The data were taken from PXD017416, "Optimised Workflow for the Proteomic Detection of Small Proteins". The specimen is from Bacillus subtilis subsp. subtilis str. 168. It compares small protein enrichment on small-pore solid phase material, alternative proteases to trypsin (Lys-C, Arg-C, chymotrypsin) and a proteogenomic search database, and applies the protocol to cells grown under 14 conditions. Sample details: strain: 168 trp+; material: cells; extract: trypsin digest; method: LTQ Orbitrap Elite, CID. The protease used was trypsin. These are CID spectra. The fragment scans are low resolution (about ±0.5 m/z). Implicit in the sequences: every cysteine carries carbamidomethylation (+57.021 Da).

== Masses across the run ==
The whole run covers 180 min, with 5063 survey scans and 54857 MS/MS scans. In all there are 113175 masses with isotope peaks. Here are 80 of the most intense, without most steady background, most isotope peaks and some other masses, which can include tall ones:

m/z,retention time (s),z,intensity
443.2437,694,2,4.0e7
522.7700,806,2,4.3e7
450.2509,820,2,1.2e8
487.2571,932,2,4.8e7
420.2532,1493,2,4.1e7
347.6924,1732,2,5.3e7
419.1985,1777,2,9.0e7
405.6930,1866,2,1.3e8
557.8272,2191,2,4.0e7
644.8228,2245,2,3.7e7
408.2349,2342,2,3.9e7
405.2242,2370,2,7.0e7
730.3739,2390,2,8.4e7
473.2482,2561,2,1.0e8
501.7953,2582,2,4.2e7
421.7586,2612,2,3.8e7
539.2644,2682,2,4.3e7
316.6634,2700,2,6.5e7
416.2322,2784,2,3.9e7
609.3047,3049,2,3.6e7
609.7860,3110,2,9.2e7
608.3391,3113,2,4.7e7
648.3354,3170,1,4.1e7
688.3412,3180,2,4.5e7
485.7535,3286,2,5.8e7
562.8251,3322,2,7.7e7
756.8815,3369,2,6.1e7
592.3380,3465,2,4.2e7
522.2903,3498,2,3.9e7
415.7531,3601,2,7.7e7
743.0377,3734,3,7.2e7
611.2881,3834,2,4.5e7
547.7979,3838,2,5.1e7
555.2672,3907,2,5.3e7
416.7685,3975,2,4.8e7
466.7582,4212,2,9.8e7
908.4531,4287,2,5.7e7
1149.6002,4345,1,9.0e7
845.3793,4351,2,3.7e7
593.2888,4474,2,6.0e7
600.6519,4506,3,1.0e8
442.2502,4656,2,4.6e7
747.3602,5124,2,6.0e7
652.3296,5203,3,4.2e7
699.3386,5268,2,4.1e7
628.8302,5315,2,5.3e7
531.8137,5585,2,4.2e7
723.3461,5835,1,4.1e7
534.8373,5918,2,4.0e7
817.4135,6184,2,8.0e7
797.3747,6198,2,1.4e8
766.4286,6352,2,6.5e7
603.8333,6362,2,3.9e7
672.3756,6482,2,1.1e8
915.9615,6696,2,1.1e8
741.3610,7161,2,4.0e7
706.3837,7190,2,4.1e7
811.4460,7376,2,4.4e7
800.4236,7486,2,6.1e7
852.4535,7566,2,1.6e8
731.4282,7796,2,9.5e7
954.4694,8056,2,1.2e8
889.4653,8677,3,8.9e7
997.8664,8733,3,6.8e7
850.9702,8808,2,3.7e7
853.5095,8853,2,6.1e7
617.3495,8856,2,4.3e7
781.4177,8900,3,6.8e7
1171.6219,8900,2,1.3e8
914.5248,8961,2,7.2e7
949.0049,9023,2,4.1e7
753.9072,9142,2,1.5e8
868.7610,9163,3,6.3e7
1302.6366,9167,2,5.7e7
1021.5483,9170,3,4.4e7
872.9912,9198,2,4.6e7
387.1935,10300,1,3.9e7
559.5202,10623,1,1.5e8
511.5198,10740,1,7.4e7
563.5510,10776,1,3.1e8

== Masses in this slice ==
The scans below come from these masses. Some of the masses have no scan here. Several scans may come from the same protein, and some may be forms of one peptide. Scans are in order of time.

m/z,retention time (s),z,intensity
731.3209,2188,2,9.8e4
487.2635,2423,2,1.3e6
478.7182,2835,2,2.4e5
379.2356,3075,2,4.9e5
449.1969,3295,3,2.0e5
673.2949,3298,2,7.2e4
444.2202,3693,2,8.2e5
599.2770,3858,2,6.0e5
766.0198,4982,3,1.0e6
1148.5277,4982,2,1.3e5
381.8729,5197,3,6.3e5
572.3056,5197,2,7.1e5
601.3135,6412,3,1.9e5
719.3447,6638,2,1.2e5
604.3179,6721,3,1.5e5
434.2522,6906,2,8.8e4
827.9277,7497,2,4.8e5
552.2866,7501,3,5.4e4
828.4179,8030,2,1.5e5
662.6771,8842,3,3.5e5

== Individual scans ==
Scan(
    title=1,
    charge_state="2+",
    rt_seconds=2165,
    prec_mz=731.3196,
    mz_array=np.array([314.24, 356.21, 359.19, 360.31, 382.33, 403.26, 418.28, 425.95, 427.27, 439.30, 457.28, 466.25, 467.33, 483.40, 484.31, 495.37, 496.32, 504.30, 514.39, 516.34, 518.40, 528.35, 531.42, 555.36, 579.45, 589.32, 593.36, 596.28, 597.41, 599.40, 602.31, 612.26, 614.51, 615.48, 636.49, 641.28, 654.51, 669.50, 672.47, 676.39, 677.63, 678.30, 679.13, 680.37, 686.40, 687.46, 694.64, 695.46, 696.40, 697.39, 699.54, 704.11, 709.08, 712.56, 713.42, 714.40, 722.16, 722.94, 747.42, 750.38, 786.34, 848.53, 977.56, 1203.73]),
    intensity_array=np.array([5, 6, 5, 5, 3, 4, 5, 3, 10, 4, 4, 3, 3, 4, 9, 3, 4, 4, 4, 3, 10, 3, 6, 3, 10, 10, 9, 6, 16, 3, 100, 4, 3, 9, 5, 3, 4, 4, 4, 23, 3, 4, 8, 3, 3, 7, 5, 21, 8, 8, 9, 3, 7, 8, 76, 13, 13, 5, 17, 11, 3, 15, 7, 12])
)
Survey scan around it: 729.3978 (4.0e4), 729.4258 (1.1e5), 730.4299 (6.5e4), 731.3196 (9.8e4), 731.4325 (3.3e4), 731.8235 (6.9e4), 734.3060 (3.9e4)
Annotation: 403.26 [y3]; 518.40 [y4]; 589.32 [y5]; 676.39 [y6]; 747.42 [y7]; 848.53 [y8]; 977.56 [y9]; 1203.73 [y11]; 602.31 [y11(2+)]; 356.21 [b3]; 786.34 [b7]; 593.36 [y11-H2O(2+)]; 467.33 [b4-H2O]; 596.28 [b5-H2O]; 457.28 [a4]; 722.16 [prec-H2O(2+)]
Best candidate: EEPEETASADVER
Probability correct: 99%
Other candidates: none
Protein: DNA-directed RNA polymerase subunit beta (rpoB, P37870)

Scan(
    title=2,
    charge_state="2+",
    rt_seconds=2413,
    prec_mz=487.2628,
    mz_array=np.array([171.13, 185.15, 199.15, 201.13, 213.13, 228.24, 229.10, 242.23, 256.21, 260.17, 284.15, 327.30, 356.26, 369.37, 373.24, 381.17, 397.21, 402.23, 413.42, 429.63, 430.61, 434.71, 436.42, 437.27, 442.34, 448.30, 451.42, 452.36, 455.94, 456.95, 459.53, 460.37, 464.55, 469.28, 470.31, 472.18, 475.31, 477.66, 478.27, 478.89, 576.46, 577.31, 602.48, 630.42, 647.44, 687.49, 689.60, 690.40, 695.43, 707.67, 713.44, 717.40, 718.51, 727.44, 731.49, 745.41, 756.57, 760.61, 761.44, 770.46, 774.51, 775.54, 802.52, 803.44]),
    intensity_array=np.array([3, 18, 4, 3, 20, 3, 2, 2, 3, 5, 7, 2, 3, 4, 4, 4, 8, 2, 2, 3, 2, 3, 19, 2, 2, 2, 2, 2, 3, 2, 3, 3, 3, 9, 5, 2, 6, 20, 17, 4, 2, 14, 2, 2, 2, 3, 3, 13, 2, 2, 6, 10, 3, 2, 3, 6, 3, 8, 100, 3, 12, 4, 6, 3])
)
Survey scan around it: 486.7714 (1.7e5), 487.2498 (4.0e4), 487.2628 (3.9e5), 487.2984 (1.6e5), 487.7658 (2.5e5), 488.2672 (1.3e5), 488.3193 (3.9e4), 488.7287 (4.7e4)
Annotation: 448.30 [y4]; 577.31 [y5]; 690.40 [y6]; 761.44 [y7]; 213.13 [b2]; 284.15 [b3]; 397.21 [b4]; 770.46 [b7]; 185.15 [a2]; 256.21 [a3]; 478.27 [prec-H2O(2+)]
Best candidate: LVAIEEDGK
Probability correct: 99%
Other candidates: none
Protein: Nicotinate phosphoribosyltransferase (pncB, O32090)

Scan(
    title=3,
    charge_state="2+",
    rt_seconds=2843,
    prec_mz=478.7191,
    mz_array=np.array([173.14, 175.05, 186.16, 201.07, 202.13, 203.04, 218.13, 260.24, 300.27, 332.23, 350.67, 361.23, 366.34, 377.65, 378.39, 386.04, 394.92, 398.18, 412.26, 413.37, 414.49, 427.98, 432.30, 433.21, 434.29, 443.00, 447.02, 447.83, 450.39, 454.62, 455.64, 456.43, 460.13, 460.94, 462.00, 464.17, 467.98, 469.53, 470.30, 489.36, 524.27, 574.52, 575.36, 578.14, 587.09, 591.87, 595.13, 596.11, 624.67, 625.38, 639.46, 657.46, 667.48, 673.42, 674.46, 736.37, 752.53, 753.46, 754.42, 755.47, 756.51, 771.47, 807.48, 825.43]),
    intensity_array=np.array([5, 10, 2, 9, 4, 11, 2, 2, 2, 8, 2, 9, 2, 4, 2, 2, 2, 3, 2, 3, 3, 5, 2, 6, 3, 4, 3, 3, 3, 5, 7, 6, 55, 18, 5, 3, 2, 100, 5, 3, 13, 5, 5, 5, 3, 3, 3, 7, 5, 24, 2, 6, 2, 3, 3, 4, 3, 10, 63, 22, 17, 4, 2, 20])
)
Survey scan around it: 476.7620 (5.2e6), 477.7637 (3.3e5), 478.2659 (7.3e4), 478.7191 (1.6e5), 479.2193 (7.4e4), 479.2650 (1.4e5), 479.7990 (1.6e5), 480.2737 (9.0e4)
Annotation: 361.23 [y2]; 524.27 [y3]; 625.38 [y4]; 754.42 [y5]; 825.43 [y6]; 203.04 [b2]; 332.23 [b3]; 433.21 [b4]; 736.37 [y5-H2O]; 807.48 [y6-H2O]; 175.05 [y1 or a2]; 469.53 [prec-H2O(2+)]; 755.47 [y5 isotope]
Best candidate: MAETYWR
Probability correct: 99%
Other candidates: none
Protein: Nicotinate phosphoribosyltransferase (pncB, O32090)

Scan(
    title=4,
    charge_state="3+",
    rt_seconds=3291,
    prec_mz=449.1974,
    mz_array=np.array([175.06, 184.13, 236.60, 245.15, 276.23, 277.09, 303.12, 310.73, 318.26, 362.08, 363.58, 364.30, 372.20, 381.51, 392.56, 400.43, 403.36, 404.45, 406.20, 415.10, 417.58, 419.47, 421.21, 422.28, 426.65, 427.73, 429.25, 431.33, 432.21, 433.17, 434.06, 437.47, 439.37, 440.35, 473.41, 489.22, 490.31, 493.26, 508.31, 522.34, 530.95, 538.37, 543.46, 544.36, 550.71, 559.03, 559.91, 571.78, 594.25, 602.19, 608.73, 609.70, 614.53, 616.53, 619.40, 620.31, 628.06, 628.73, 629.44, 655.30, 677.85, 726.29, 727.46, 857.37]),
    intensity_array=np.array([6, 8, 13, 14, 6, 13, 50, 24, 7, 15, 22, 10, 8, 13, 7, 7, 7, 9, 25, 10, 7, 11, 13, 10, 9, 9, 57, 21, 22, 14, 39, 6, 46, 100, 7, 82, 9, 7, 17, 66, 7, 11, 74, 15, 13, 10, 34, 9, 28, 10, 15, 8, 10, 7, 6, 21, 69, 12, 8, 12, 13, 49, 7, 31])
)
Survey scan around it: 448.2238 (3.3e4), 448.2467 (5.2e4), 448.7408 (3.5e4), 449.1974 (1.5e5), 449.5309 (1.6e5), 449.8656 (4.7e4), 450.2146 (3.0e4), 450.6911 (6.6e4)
Annotation: 175.06 [y1]; 303.12 [y3]; 489.22 [y4]; 245.15 [y4(2+)]; 620.31 [y5]; 310.73 [y5(2+)]; 439.37 [y8(2+)]; 655.30 [b6]; 726.29 [b7]; 363.58 [b7(2+)]; 857.37 [b8]; 429.25 [b8(2+)]; 522.34 [b9(2+)]; 550.71 [b10(2+)]; 490.31 [y4 isotope]; 727.46 [b7 isotope]
Best candidate: AHEMDAAMWGAR
Probability correct: 99%
Other candidates: none
Protein: Nicotinate phosphoribosyltransferase (pncB, O32090)

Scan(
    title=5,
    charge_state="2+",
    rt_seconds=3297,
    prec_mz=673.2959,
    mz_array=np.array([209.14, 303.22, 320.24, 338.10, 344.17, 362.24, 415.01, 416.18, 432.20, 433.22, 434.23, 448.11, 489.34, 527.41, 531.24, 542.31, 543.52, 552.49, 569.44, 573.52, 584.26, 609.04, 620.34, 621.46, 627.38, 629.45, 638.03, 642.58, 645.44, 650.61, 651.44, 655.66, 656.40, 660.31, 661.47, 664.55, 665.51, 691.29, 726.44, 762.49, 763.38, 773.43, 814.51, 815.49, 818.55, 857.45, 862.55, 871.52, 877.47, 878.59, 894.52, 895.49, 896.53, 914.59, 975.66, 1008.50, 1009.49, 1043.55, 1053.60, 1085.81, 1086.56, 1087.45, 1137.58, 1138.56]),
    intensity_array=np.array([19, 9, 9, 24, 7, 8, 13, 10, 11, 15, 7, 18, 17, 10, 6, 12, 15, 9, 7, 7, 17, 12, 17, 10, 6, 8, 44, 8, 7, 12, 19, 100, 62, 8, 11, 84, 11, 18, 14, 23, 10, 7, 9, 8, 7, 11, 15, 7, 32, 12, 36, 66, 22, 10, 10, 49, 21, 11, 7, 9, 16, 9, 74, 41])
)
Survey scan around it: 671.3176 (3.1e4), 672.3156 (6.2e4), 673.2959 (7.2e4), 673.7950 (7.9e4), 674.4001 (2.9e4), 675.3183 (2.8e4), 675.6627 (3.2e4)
The same neutral mass as scan 4, at another charge and at about the same time. Recurring here: that scan's b7, b8, y3, y4 and y5.
Annotation: 303.22 [y3]; 489.34 [y4]; 620.34 [y5]; 691.29 [y6]; 762.49 [y7]; 877.47 [y8]; 1008.50 [y9]; 1137.58 [y10]; 569.44 [y10(2+)]; 638.03 [y11(2+)]; 209.14 [b2]; 338.10 [b3]; 584.26 [b5]; 726.44 [b7]; 857.45 [b8]; 1043.55 [b9]; 320.24 [b3-H2O]; 627.38 [a6]; 664.55 [prec-H2O(2+)]; 763.38 [y7 isotope]; 878.59 [y8 isotope]; 1009.49 [y9 isotope]; 1138.56 [y10 isotope]
Best candidate: AHEMDAAMWGAR
Probability correct: 99%
Other candidates: none
Protein: Nicotinate phosphoribosyltransferase (pncB, O32090)

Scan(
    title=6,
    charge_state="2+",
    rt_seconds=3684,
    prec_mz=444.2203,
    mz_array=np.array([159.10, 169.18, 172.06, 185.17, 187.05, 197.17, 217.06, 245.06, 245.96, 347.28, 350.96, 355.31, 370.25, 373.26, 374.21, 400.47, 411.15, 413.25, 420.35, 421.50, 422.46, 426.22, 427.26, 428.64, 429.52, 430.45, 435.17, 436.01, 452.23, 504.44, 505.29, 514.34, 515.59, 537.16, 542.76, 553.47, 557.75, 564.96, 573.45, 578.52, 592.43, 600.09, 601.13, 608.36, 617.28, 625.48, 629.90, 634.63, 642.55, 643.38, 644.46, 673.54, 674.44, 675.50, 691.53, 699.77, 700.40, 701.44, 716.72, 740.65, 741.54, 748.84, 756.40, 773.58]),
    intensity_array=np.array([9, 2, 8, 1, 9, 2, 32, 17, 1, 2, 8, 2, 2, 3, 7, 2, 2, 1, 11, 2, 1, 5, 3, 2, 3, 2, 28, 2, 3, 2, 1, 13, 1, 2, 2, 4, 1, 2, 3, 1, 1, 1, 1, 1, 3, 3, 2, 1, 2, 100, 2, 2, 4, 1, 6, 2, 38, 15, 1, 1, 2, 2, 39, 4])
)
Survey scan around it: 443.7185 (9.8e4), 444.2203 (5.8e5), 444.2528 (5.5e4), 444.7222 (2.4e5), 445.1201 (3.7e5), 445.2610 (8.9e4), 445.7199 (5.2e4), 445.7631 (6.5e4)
Annotation: 514.34 [y4]; 643.38 [y5]; 756.40 [y6]; 245.06 [b2]; 374.21 [b3]; 741.54 [b6]; 217.06 [a2]; 435.17 [prec-H2O(2+)]; 644.46 [y5 isotope]
Best candidate: MLEYGFK
Probability correct: 95%
Other candidates: none
Protein: Nicotinate phosphoribosyltransferase (pncB, O32090)

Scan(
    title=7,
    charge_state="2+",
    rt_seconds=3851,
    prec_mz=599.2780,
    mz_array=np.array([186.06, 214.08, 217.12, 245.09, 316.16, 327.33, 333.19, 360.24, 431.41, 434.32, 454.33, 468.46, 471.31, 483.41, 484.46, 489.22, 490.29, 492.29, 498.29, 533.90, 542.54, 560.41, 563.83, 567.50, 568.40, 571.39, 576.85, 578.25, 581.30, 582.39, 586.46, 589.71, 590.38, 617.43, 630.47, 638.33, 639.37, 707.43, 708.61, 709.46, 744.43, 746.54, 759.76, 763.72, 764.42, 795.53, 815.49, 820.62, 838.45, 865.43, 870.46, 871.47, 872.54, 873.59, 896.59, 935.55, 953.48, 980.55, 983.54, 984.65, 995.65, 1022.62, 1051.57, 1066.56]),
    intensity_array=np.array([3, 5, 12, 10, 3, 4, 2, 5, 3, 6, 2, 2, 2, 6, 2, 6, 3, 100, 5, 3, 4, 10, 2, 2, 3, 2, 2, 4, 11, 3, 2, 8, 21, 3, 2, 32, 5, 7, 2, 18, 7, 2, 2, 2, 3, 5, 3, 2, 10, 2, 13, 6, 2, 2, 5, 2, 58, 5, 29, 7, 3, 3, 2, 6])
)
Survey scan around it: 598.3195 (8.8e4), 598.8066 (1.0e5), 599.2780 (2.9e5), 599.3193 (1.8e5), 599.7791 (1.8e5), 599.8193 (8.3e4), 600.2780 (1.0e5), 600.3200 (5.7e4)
Annotation: 333.19 [y3]; 434.32 [y4]; 581.30 [y5]; 638.33 [y6]; 709.46 [y7]; 838.45 [y8]; 953.48 [y9]; 1066.56 [y10]; 533.90 [y10(2+)]; 245.09 [b2]; 360.24 [b3]; 489.22 [b4]; 560.41 [b5]; 617.43 [b6]; 764.42 [b7]; 865.43 [b8]; 980.55 [b9]; 1051.57 [b10]; 316.16 [y3-NH3]; 935.55 [y9-H2O]; 471.31 [b4-H2O]; 217.12 [a2]; 590.38 [prec-H2O(2+)]; 490.29 [b4 isotope]; 582.39 [y5 isotope]; 639.37 [y6 isotope]
Best candidate: MLDEAGFTDAK
Probability correct: 99%
Other candidates: none
Protein: Nicotinate phosphoribosyltransferase (pncB, O32090)

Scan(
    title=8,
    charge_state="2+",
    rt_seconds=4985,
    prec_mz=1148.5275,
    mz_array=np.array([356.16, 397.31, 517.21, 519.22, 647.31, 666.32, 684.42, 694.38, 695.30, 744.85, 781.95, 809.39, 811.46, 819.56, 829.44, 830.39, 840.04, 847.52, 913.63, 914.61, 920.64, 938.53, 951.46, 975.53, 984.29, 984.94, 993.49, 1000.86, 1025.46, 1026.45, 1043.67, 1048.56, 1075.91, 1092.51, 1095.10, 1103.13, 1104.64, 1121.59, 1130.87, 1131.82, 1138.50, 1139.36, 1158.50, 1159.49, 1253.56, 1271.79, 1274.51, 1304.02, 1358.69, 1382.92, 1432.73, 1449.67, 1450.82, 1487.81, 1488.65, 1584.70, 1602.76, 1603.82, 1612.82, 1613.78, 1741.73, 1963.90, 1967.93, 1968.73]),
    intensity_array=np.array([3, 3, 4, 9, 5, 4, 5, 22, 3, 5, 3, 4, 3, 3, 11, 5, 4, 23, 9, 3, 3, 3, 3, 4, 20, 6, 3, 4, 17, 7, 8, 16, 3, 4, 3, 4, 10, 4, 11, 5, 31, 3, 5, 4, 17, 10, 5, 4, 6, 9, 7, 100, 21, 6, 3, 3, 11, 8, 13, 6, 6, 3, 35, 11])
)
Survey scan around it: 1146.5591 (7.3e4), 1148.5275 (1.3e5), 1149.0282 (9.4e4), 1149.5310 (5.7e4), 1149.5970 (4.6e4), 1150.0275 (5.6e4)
Annotation: 694.38 [y5]; 809.39 [y6]; 938.53 [y7]; 1025.46 [y8]; 1138.50 [y9]; 1253.56 [y10]; 1449.67 [y12]; 1612.82 [y13]; 1741.73 [y14]; 1967.93 [y16]; 984.29 [y16(2+)]; 1048.56 [y17(2+)]; 684.42 [b6]; 847.52 [b7]; 1043.67 [b9]; 1158.50 [b10]; 1271.79 [b11]; 1358.69 [b12]; 1487.81 [b13]; 1602.76 [b14]; 1121.59 [y9-NH3]; 1432.73 [y12-NH3]; 666.32 [b6-H2O]; 829.44 [b7-H2O]; 1584.70 [b14-H2O]; 819.56 [a7]; 695.30 [y5 isotope]; 1026.45 [y8 isotope]; 1139.36 [y9 isotope]; 1159.49 [b10 isotope]; 1450.82 [y12 isotope]; 1488.65 [b13 isotope]; 1603.82 [b14 isotope]; 1613.78 [y13 isotope]; 1968.73 [y16 isotope]
Best candidate: ISKPEEYPVDLSEDCWSNK
Probability correct: 99%
Other candidates: none
Protein: Nicotinate phosphoribosyltransferase (pncB, O32090)

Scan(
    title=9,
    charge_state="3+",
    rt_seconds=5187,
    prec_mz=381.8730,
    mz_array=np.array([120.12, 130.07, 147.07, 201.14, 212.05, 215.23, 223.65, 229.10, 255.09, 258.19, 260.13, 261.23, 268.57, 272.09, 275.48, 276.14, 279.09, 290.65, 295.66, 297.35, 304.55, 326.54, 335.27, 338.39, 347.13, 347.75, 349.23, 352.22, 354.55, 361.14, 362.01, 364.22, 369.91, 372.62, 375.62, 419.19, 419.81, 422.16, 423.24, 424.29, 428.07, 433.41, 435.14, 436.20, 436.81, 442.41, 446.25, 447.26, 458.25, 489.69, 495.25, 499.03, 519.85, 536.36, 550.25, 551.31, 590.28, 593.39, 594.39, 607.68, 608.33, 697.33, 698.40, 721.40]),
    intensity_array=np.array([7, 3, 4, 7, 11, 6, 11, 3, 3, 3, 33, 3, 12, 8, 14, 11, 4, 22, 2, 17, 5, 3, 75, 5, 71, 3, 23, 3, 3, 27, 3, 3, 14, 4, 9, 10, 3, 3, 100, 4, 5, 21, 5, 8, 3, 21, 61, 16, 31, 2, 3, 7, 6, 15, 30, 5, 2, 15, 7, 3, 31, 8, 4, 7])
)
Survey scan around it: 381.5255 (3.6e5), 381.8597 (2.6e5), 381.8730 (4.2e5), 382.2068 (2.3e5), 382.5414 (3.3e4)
Annotation: 147.07 [y1]; 276.14 [y2]; 423.24 [y3]; 536.36 [y4]; 268.57 [y4(2+)]; 458.25 [y7(2+)]; 229.10 [b2]; 495.25 [b4]; 608.33 [b5]; 721.40 [b6]; 361.14 [b6(2+)]; 258.19 [y2-H2O]; 201.14 [a2]; 212.05 [y3(2+) or b2-NH3]; 120.12 [imm. F]; 424.29 [y3 isotope]
Best candidate: DLHELIFEK
Probability correct: 99%
Other candidates: none
Protein: Nicotinate phosphoribosyltransferase (pncB, O32090)

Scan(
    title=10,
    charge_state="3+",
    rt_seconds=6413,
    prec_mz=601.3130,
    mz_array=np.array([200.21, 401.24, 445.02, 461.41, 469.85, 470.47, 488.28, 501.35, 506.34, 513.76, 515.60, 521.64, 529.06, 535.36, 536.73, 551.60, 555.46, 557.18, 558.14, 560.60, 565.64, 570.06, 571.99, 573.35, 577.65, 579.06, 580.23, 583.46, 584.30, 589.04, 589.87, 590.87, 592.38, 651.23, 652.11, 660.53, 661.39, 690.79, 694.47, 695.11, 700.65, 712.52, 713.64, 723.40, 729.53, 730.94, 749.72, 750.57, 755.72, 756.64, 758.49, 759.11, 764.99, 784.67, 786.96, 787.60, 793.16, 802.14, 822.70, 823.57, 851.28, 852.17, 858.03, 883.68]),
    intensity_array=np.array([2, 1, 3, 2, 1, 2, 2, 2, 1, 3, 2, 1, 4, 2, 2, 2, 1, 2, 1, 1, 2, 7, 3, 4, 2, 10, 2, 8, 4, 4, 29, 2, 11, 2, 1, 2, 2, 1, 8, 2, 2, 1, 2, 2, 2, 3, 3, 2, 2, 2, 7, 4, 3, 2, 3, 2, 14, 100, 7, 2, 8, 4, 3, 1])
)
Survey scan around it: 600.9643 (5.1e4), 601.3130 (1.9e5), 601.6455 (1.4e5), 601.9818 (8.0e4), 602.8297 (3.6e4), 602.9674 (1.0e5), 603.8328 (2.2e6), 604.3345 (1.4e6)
Annotation: 445.02 [y8(2+)]; 536.73 [y10(2+)]; 694.47 [y12(2+)]; 758.49 [y13(2+)]; 802.14 [y14(2+)]; 200.21 [b2]; 592.38 [y11-H2O(2+)]; 793.16 [y14-H2O(2+)]; 583.46 [b5-H2O]
Best candidate: AQSQWEALSHISGFIK
Probability correct: 99%
Other candidates: none
Protein: Uncharacterized protein YdbC (ydbC, P96598)

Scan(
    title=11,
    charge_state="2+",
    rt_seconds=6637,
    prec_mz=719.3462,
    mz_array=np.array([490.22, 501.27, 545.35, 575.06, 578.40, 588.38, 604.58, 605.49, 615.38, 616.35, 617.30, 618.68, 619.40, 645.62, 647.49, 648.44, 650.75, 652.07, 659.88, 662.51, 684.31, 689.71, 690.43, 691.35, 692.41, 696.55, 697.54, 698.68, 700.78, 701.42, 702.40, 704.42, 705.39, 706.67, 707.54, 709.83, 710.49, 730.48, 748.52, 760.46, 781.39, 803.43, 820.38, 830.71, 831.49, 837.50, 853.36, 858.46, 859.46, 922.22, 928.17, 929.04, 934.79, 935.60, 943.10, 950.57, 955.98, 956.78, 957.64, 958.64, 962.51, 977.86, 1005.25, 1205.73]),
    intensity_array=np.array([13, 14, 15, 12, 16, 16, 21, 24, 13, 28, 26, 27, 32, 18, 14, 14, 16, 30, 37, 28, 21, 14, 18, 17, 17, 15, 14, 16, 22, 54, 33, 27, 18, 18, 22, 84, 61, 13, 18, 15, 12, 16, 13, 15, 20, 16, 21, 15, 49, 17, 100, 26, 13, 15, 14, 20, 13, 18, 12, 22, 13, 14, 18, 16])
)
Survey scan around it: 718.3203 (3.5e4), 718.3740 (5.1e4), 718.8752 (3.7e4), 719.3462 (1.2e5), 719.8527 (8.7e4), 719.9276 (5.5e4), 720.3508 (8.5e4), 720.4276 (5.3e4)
Annotation: no ion series assigned
Best candidate: no peptide assigned

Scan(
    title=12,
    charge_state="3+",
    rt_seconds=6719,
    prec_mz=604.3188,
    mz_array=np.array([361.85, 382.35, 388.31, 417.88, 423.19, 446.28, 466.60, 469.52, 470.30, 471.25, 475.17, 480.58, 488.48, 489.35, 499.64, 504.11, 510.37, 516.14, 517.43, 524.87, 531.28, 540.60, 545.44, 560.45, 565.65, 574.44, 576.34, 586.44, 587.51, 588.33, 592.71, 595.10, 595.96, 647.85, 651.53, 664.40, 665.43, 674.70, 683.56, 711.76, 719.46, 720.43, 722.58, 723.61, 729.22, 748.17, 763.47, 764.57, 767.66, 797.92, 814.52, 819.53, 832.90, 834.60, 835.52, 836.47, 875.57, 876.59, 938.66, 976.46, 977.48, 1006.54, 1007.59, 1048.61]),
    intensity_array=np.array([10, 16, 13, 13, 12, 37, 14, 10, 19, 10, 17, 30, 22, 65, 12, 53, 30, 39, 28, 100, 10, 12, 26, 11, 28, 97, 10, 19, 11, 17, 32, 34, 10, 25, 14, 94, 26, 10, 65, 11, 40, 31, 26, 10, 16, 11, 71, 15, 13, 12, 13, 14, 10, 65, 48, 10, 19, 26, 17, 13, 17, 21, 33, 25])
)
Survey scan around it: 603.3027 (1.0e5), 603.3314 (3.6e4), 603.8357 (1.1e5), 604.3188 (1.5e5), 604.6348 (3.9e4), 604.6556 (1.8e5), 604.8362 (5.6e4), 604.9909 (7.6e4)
Annotation: 446.28 [y4]; 517.43 [y5]; 664.40 [y6]; 763.47 [y7]; 834.60 [y8]; 417.88 [y8(2+)]; 499.64 [y9(2+)]; 814.52 [b7]; 977.48 [b8]; 489.35 [b8(2+)]; 1048.61 [b9]; 524.87 [b9(2+)]; 574.44 [b10(2+)]; 647.85 [b11(2+)]; 683.56 [b12(2+)]; 832.90 [b15(2+)]; 665.43 [y6 isotope]; 764.57 [y7 isotope]
Best candidate: RLPFENGYAVFAGLEK
Probability correct: 99%
Other candidates: none
Protein: Nicotinate phosphoribosyltransferase (pncB, O32090)

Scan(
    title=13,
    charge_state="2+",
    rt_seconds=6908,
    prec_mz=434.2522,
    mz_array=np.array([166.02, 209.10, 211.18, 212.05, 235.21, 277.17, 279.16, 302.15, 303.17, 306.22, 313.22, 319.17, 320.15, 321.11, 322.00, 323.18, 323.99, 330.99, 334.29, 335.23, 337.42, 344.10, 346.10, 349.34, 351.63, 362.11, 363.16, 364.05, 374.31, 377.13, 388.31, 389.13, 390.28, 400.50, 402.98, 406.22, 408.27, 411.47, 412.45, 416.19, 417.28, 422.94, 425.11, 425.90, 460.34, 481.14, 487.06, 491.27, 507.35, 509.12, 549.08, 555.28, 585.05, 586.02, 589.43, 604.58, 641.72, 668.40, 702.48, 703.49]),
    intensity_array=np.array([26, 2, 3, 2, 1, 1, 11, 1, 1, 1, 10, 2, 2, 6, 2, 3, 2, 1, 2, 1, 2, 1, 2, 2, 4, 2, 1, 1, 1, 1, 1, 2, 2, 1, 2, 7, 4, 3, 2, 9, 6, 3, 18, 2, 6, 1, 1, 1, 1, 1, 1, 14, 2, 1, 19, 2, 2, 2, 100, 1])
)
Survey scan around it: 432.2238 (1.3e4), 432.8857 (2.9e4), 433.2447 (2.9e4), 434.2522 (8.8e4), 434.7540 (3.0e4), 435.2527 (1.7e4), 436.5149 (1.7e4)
Annotation: 166.02 [y1]; 279.16 [y2]; 408.27 [y3]; 555.28 [y4]; 668.40 [y5]; 313.22 [b3]; 460.34 [b4]; 589.43 [b5]; 702.48 [b6]; 390.28 [y3-H2O]; 425.11 [prec-H2O(2+)]; 703.49 [b6 isotope]
Best candidate: KAIFELF
Probability correct: 98%
Other candidates: none
Protein: Nicotinate phosphoribosyltransferase (pncB, O32090)

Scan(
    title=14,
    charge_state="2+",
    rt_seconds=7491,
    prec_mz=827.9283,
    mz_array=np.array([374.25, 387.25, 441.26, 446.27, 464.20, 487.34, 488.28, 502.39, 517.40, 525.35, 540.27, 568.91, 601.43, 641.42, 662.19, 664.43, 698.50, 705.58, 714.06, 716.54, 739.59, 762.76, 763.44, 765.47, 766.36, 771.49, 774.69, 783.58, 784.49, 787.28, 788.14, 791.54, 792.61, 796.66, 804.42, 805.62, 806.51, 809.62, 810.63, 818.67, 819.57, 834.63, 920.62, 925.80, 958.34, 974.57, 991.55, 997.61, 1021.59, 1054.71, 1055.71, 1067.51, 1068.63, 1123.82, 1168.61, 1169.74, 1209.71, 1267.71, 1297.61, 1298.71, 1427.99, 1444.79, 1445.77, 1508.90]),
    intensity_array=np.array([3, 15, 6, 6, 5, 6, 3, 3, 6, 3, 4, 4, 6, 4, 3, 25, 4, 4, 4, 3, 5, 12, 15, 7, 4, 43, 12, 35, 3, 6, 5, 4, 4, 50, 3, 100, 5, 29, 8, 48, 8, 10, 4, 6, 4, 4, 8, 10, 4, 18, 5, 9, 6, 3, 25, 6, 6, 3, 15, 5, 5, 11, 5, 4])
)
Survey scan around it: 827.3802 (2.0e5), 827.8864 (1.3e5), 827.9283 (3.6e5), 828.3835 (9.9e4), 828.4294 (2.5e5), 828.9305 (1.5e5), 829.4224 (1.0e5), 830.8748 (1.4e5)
Against scan 12, this peptide measures about 156.09 Da lighter. Shared peaks include that scan's y4, y5, y6, y7 and y8.
Annotation: 446.27 [y4]; 517.40 [y5]; 664.43 [y6]; 763.44 [y7]; 834.63 [y8]; 997.61 [y9]; 1054.71 [y10]; 1168.61 [y11]; 1297.61 [y12]; 1444.79 [y13]; 771.49 [y14(2+)]; 487.34 [b4]; 601.43 [b5]; 991.55 [b9]; 1209.71 [b11]; 1508.90 [b14]; 641.42 [b6-NH3]; 804.42 [b7-NH3]; 974.57 [b9-NH3]; 818.67 [prec-H2O(2+)]; 1055.71 [y10 isotope]; 1169.74 [y11 isotope]; 1298.71 [y12 isotope]; 1445.77 [y13 isotope]
Best candidate: LPFENGYAVFAGLEK
Probability correct: 99%
Other candidates: none
Protein: Nicotinate phosphoribosyltransferase (pncB, O32090)

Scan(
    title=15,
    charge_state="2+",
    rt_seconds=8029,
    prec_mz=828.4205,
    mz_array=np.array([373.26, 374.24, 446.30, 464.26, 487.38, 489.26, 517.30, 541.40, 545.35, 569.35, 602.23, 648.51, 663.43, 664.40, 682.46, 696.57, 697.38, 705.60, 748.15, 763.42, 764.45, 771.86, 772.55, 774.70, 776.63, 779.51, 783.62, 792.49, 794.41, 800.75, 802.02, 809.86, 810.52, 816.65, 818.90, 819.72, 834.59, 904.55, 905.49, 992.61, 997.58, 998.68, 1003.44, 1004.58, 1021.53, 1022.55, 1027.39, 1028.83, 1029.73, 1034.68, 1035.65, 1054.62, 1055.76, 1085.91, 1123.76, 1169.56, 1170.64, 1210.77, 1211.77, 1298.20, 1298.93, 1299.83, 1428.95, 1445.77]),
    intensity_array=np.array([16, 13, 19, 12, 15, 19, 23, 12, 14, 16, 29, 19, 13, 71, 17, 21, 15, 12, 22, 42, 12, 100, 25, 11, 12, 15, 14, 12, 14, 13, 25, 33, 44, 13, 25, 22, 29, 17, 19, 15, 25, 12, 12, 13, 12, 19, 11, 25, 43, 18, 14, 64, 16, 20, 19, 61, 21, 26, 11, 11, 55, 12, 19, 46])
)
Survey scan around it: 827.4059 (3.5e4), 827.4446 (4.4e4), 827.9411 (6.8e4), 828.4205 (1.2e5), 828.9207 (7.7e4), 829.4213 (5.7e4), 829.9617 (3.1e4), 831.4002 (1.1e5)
Compared with scan 14, this peptide measures about 0.98 Da heavier. Shared peaks include that scan's y4, y5, y6, y7, y8, y9, y10 and y14(2+).
Annotation: 446.30 [y4]; 517.30 [y5]; 664.40 [y6]; 763.42 [y7]; 834.59 [y8]; 997.58 [y9]; 1054.62 [y10]; 1169.56 [y11]; 1298.93 [y12]; 1445.77 [y13]; 771.86 [y14(2+)]; 487.38 [b4]; 602.23 [b5]; 992.61 [b9]; 1210.77 [b11]; 764.45 [y7 isotope]; 998.68 [y9 isotope]; 1055.76 [y10 isotope]; 1170.64 [y11 isotope]; 1211.77 [b11 isotope]; 1299.83 [y12 isotope]
Best candidate: LPFEN[Deamidated]GYAVFAGLEK
Probability correct: 99%
Other candidates: none
Protein: Nicotinate phosphoribosyltransferase (pncB, O32090)

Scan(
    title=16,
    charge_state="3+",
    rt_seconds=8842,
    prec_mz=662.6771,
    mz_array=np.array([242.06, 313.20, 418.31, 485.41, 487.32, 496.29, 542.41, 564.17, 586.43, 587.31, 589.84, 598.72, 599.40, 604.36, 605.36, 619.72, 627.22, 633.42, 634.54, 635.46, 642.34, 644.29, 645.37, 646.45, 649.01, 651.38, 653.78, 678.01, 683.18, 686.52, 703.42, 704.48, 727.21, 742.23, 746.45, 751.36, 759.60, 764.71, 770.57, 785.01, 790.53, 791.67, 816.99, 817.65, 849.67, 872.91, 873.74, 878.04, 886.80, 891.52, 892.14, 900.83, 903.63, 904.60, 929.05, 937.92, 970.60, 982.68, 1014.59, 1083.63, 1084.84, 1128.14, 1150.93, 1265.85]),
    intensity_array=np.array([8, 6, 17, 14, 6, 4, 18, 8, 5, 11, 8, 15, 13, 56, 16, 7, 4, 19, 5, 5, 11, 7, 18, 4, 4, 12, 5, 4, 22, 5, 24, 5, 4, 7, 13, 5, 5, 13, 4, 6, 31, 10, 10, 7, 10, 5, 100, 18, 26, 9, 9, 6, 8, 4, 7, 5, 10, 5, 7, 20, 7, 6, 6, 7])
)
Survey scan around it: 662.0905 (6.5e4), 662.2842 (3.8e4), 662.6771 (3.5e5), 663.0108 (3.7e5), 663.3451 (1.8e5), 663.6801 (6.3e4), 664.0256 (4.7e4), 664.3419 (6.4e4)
Annotation: 418.31 [y3]; 604.36 [y4]; 703.42 [y5]; 790.53 [y6]; 903.63 [y7]; 764.71 [y13(2+)]; 886.80 [y15(2+)]; 770.57 [b7]; 970.60 [b9]; 1083.63 [b10]; 542.41 [b10(2+)]; 598.72 [b11(2+)]; 642.34 [b12(2+)]; 785.01 [b14(2+)]; 849.67 [b15(2+)]; 586.43 [y4-H2O]; 587.31 [y4-NH3]; 651.38 [b6-H2O]; 589.84 [b11-H2O(2+)]; 633.42 [b12-H2O(2+)]; 683.18 [b13-H2O(2+)]; 605.36 [y4 isotope]; 704.48 [y5 isotope]; 791.67 [y6 isotope]; 904.60 [y7 isotope]
Best candidate: TIDEPLTAEIISVWENR
Probability correct: 99%
Other candidates: none
Protein: Uncharacterized protein YdbC (ydbC, P96598)

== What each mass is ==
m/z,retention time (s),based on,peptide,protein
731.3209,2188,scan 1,EEPEETASADVER,rpoB
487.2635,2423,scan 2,LVAIEEDGK,pncB
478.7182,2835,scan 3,MAETYWR,pncB
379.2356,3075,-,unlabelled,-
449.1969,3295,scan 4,AHEMDAAMWGAR,pncB
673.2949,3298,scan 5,AHEMDAAMWGAR,pncB
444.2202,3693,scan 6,MLEYGFK,pncB
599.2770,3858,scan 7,MLDEAGFTDAK,pncB
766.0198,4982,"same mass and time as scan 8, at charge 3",ISKPEEYPVDLSEDCWSNK,pncB
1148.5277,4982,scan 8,ISKPEEYPVDLSEDCWSNK,pncB
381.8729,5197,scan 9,DLHELIFEK,pncB
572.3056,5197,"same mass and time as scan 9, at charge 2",DLHELIFEK,pncB
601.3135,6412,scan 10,AQSQWEALSHISGFIK,ydbC
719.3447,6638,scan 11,unlabelled,-
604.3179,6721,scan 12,RLPFENGYAVFAGLEK,pncB
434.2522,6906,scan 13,KAIFELF,pncB
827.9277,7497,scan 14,LPFENGYAVFAGLEK,pncB
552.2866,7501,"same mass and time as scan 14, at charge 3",LPFENGYAVFAGLEK,pncB
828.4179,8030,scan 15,LPFEN[Deamidated]GYAVFAGLEK,pncB
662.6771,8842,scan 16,TIDEPLTAEIISVWENR,ydbC

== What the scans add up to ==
- Scans 2, 3, 4, 5, 6, 7, 8, 9, 12, 13, 14 and 15: 10 peptides of Nicotinate phosphoribosyltransferase (pncB, O32090). These scans cover residues 1-7, 22-28, 35-41, 44-59, 166-177, 279-289, 335-343, 415-423 and 454-472 of its 490 residues.
- Scans 10 and 16: 2 peptides of Uncharacterized protein YdbC (ydbC, P96598). These scans cover residues 21-36 and 44-60 of its 119 residues.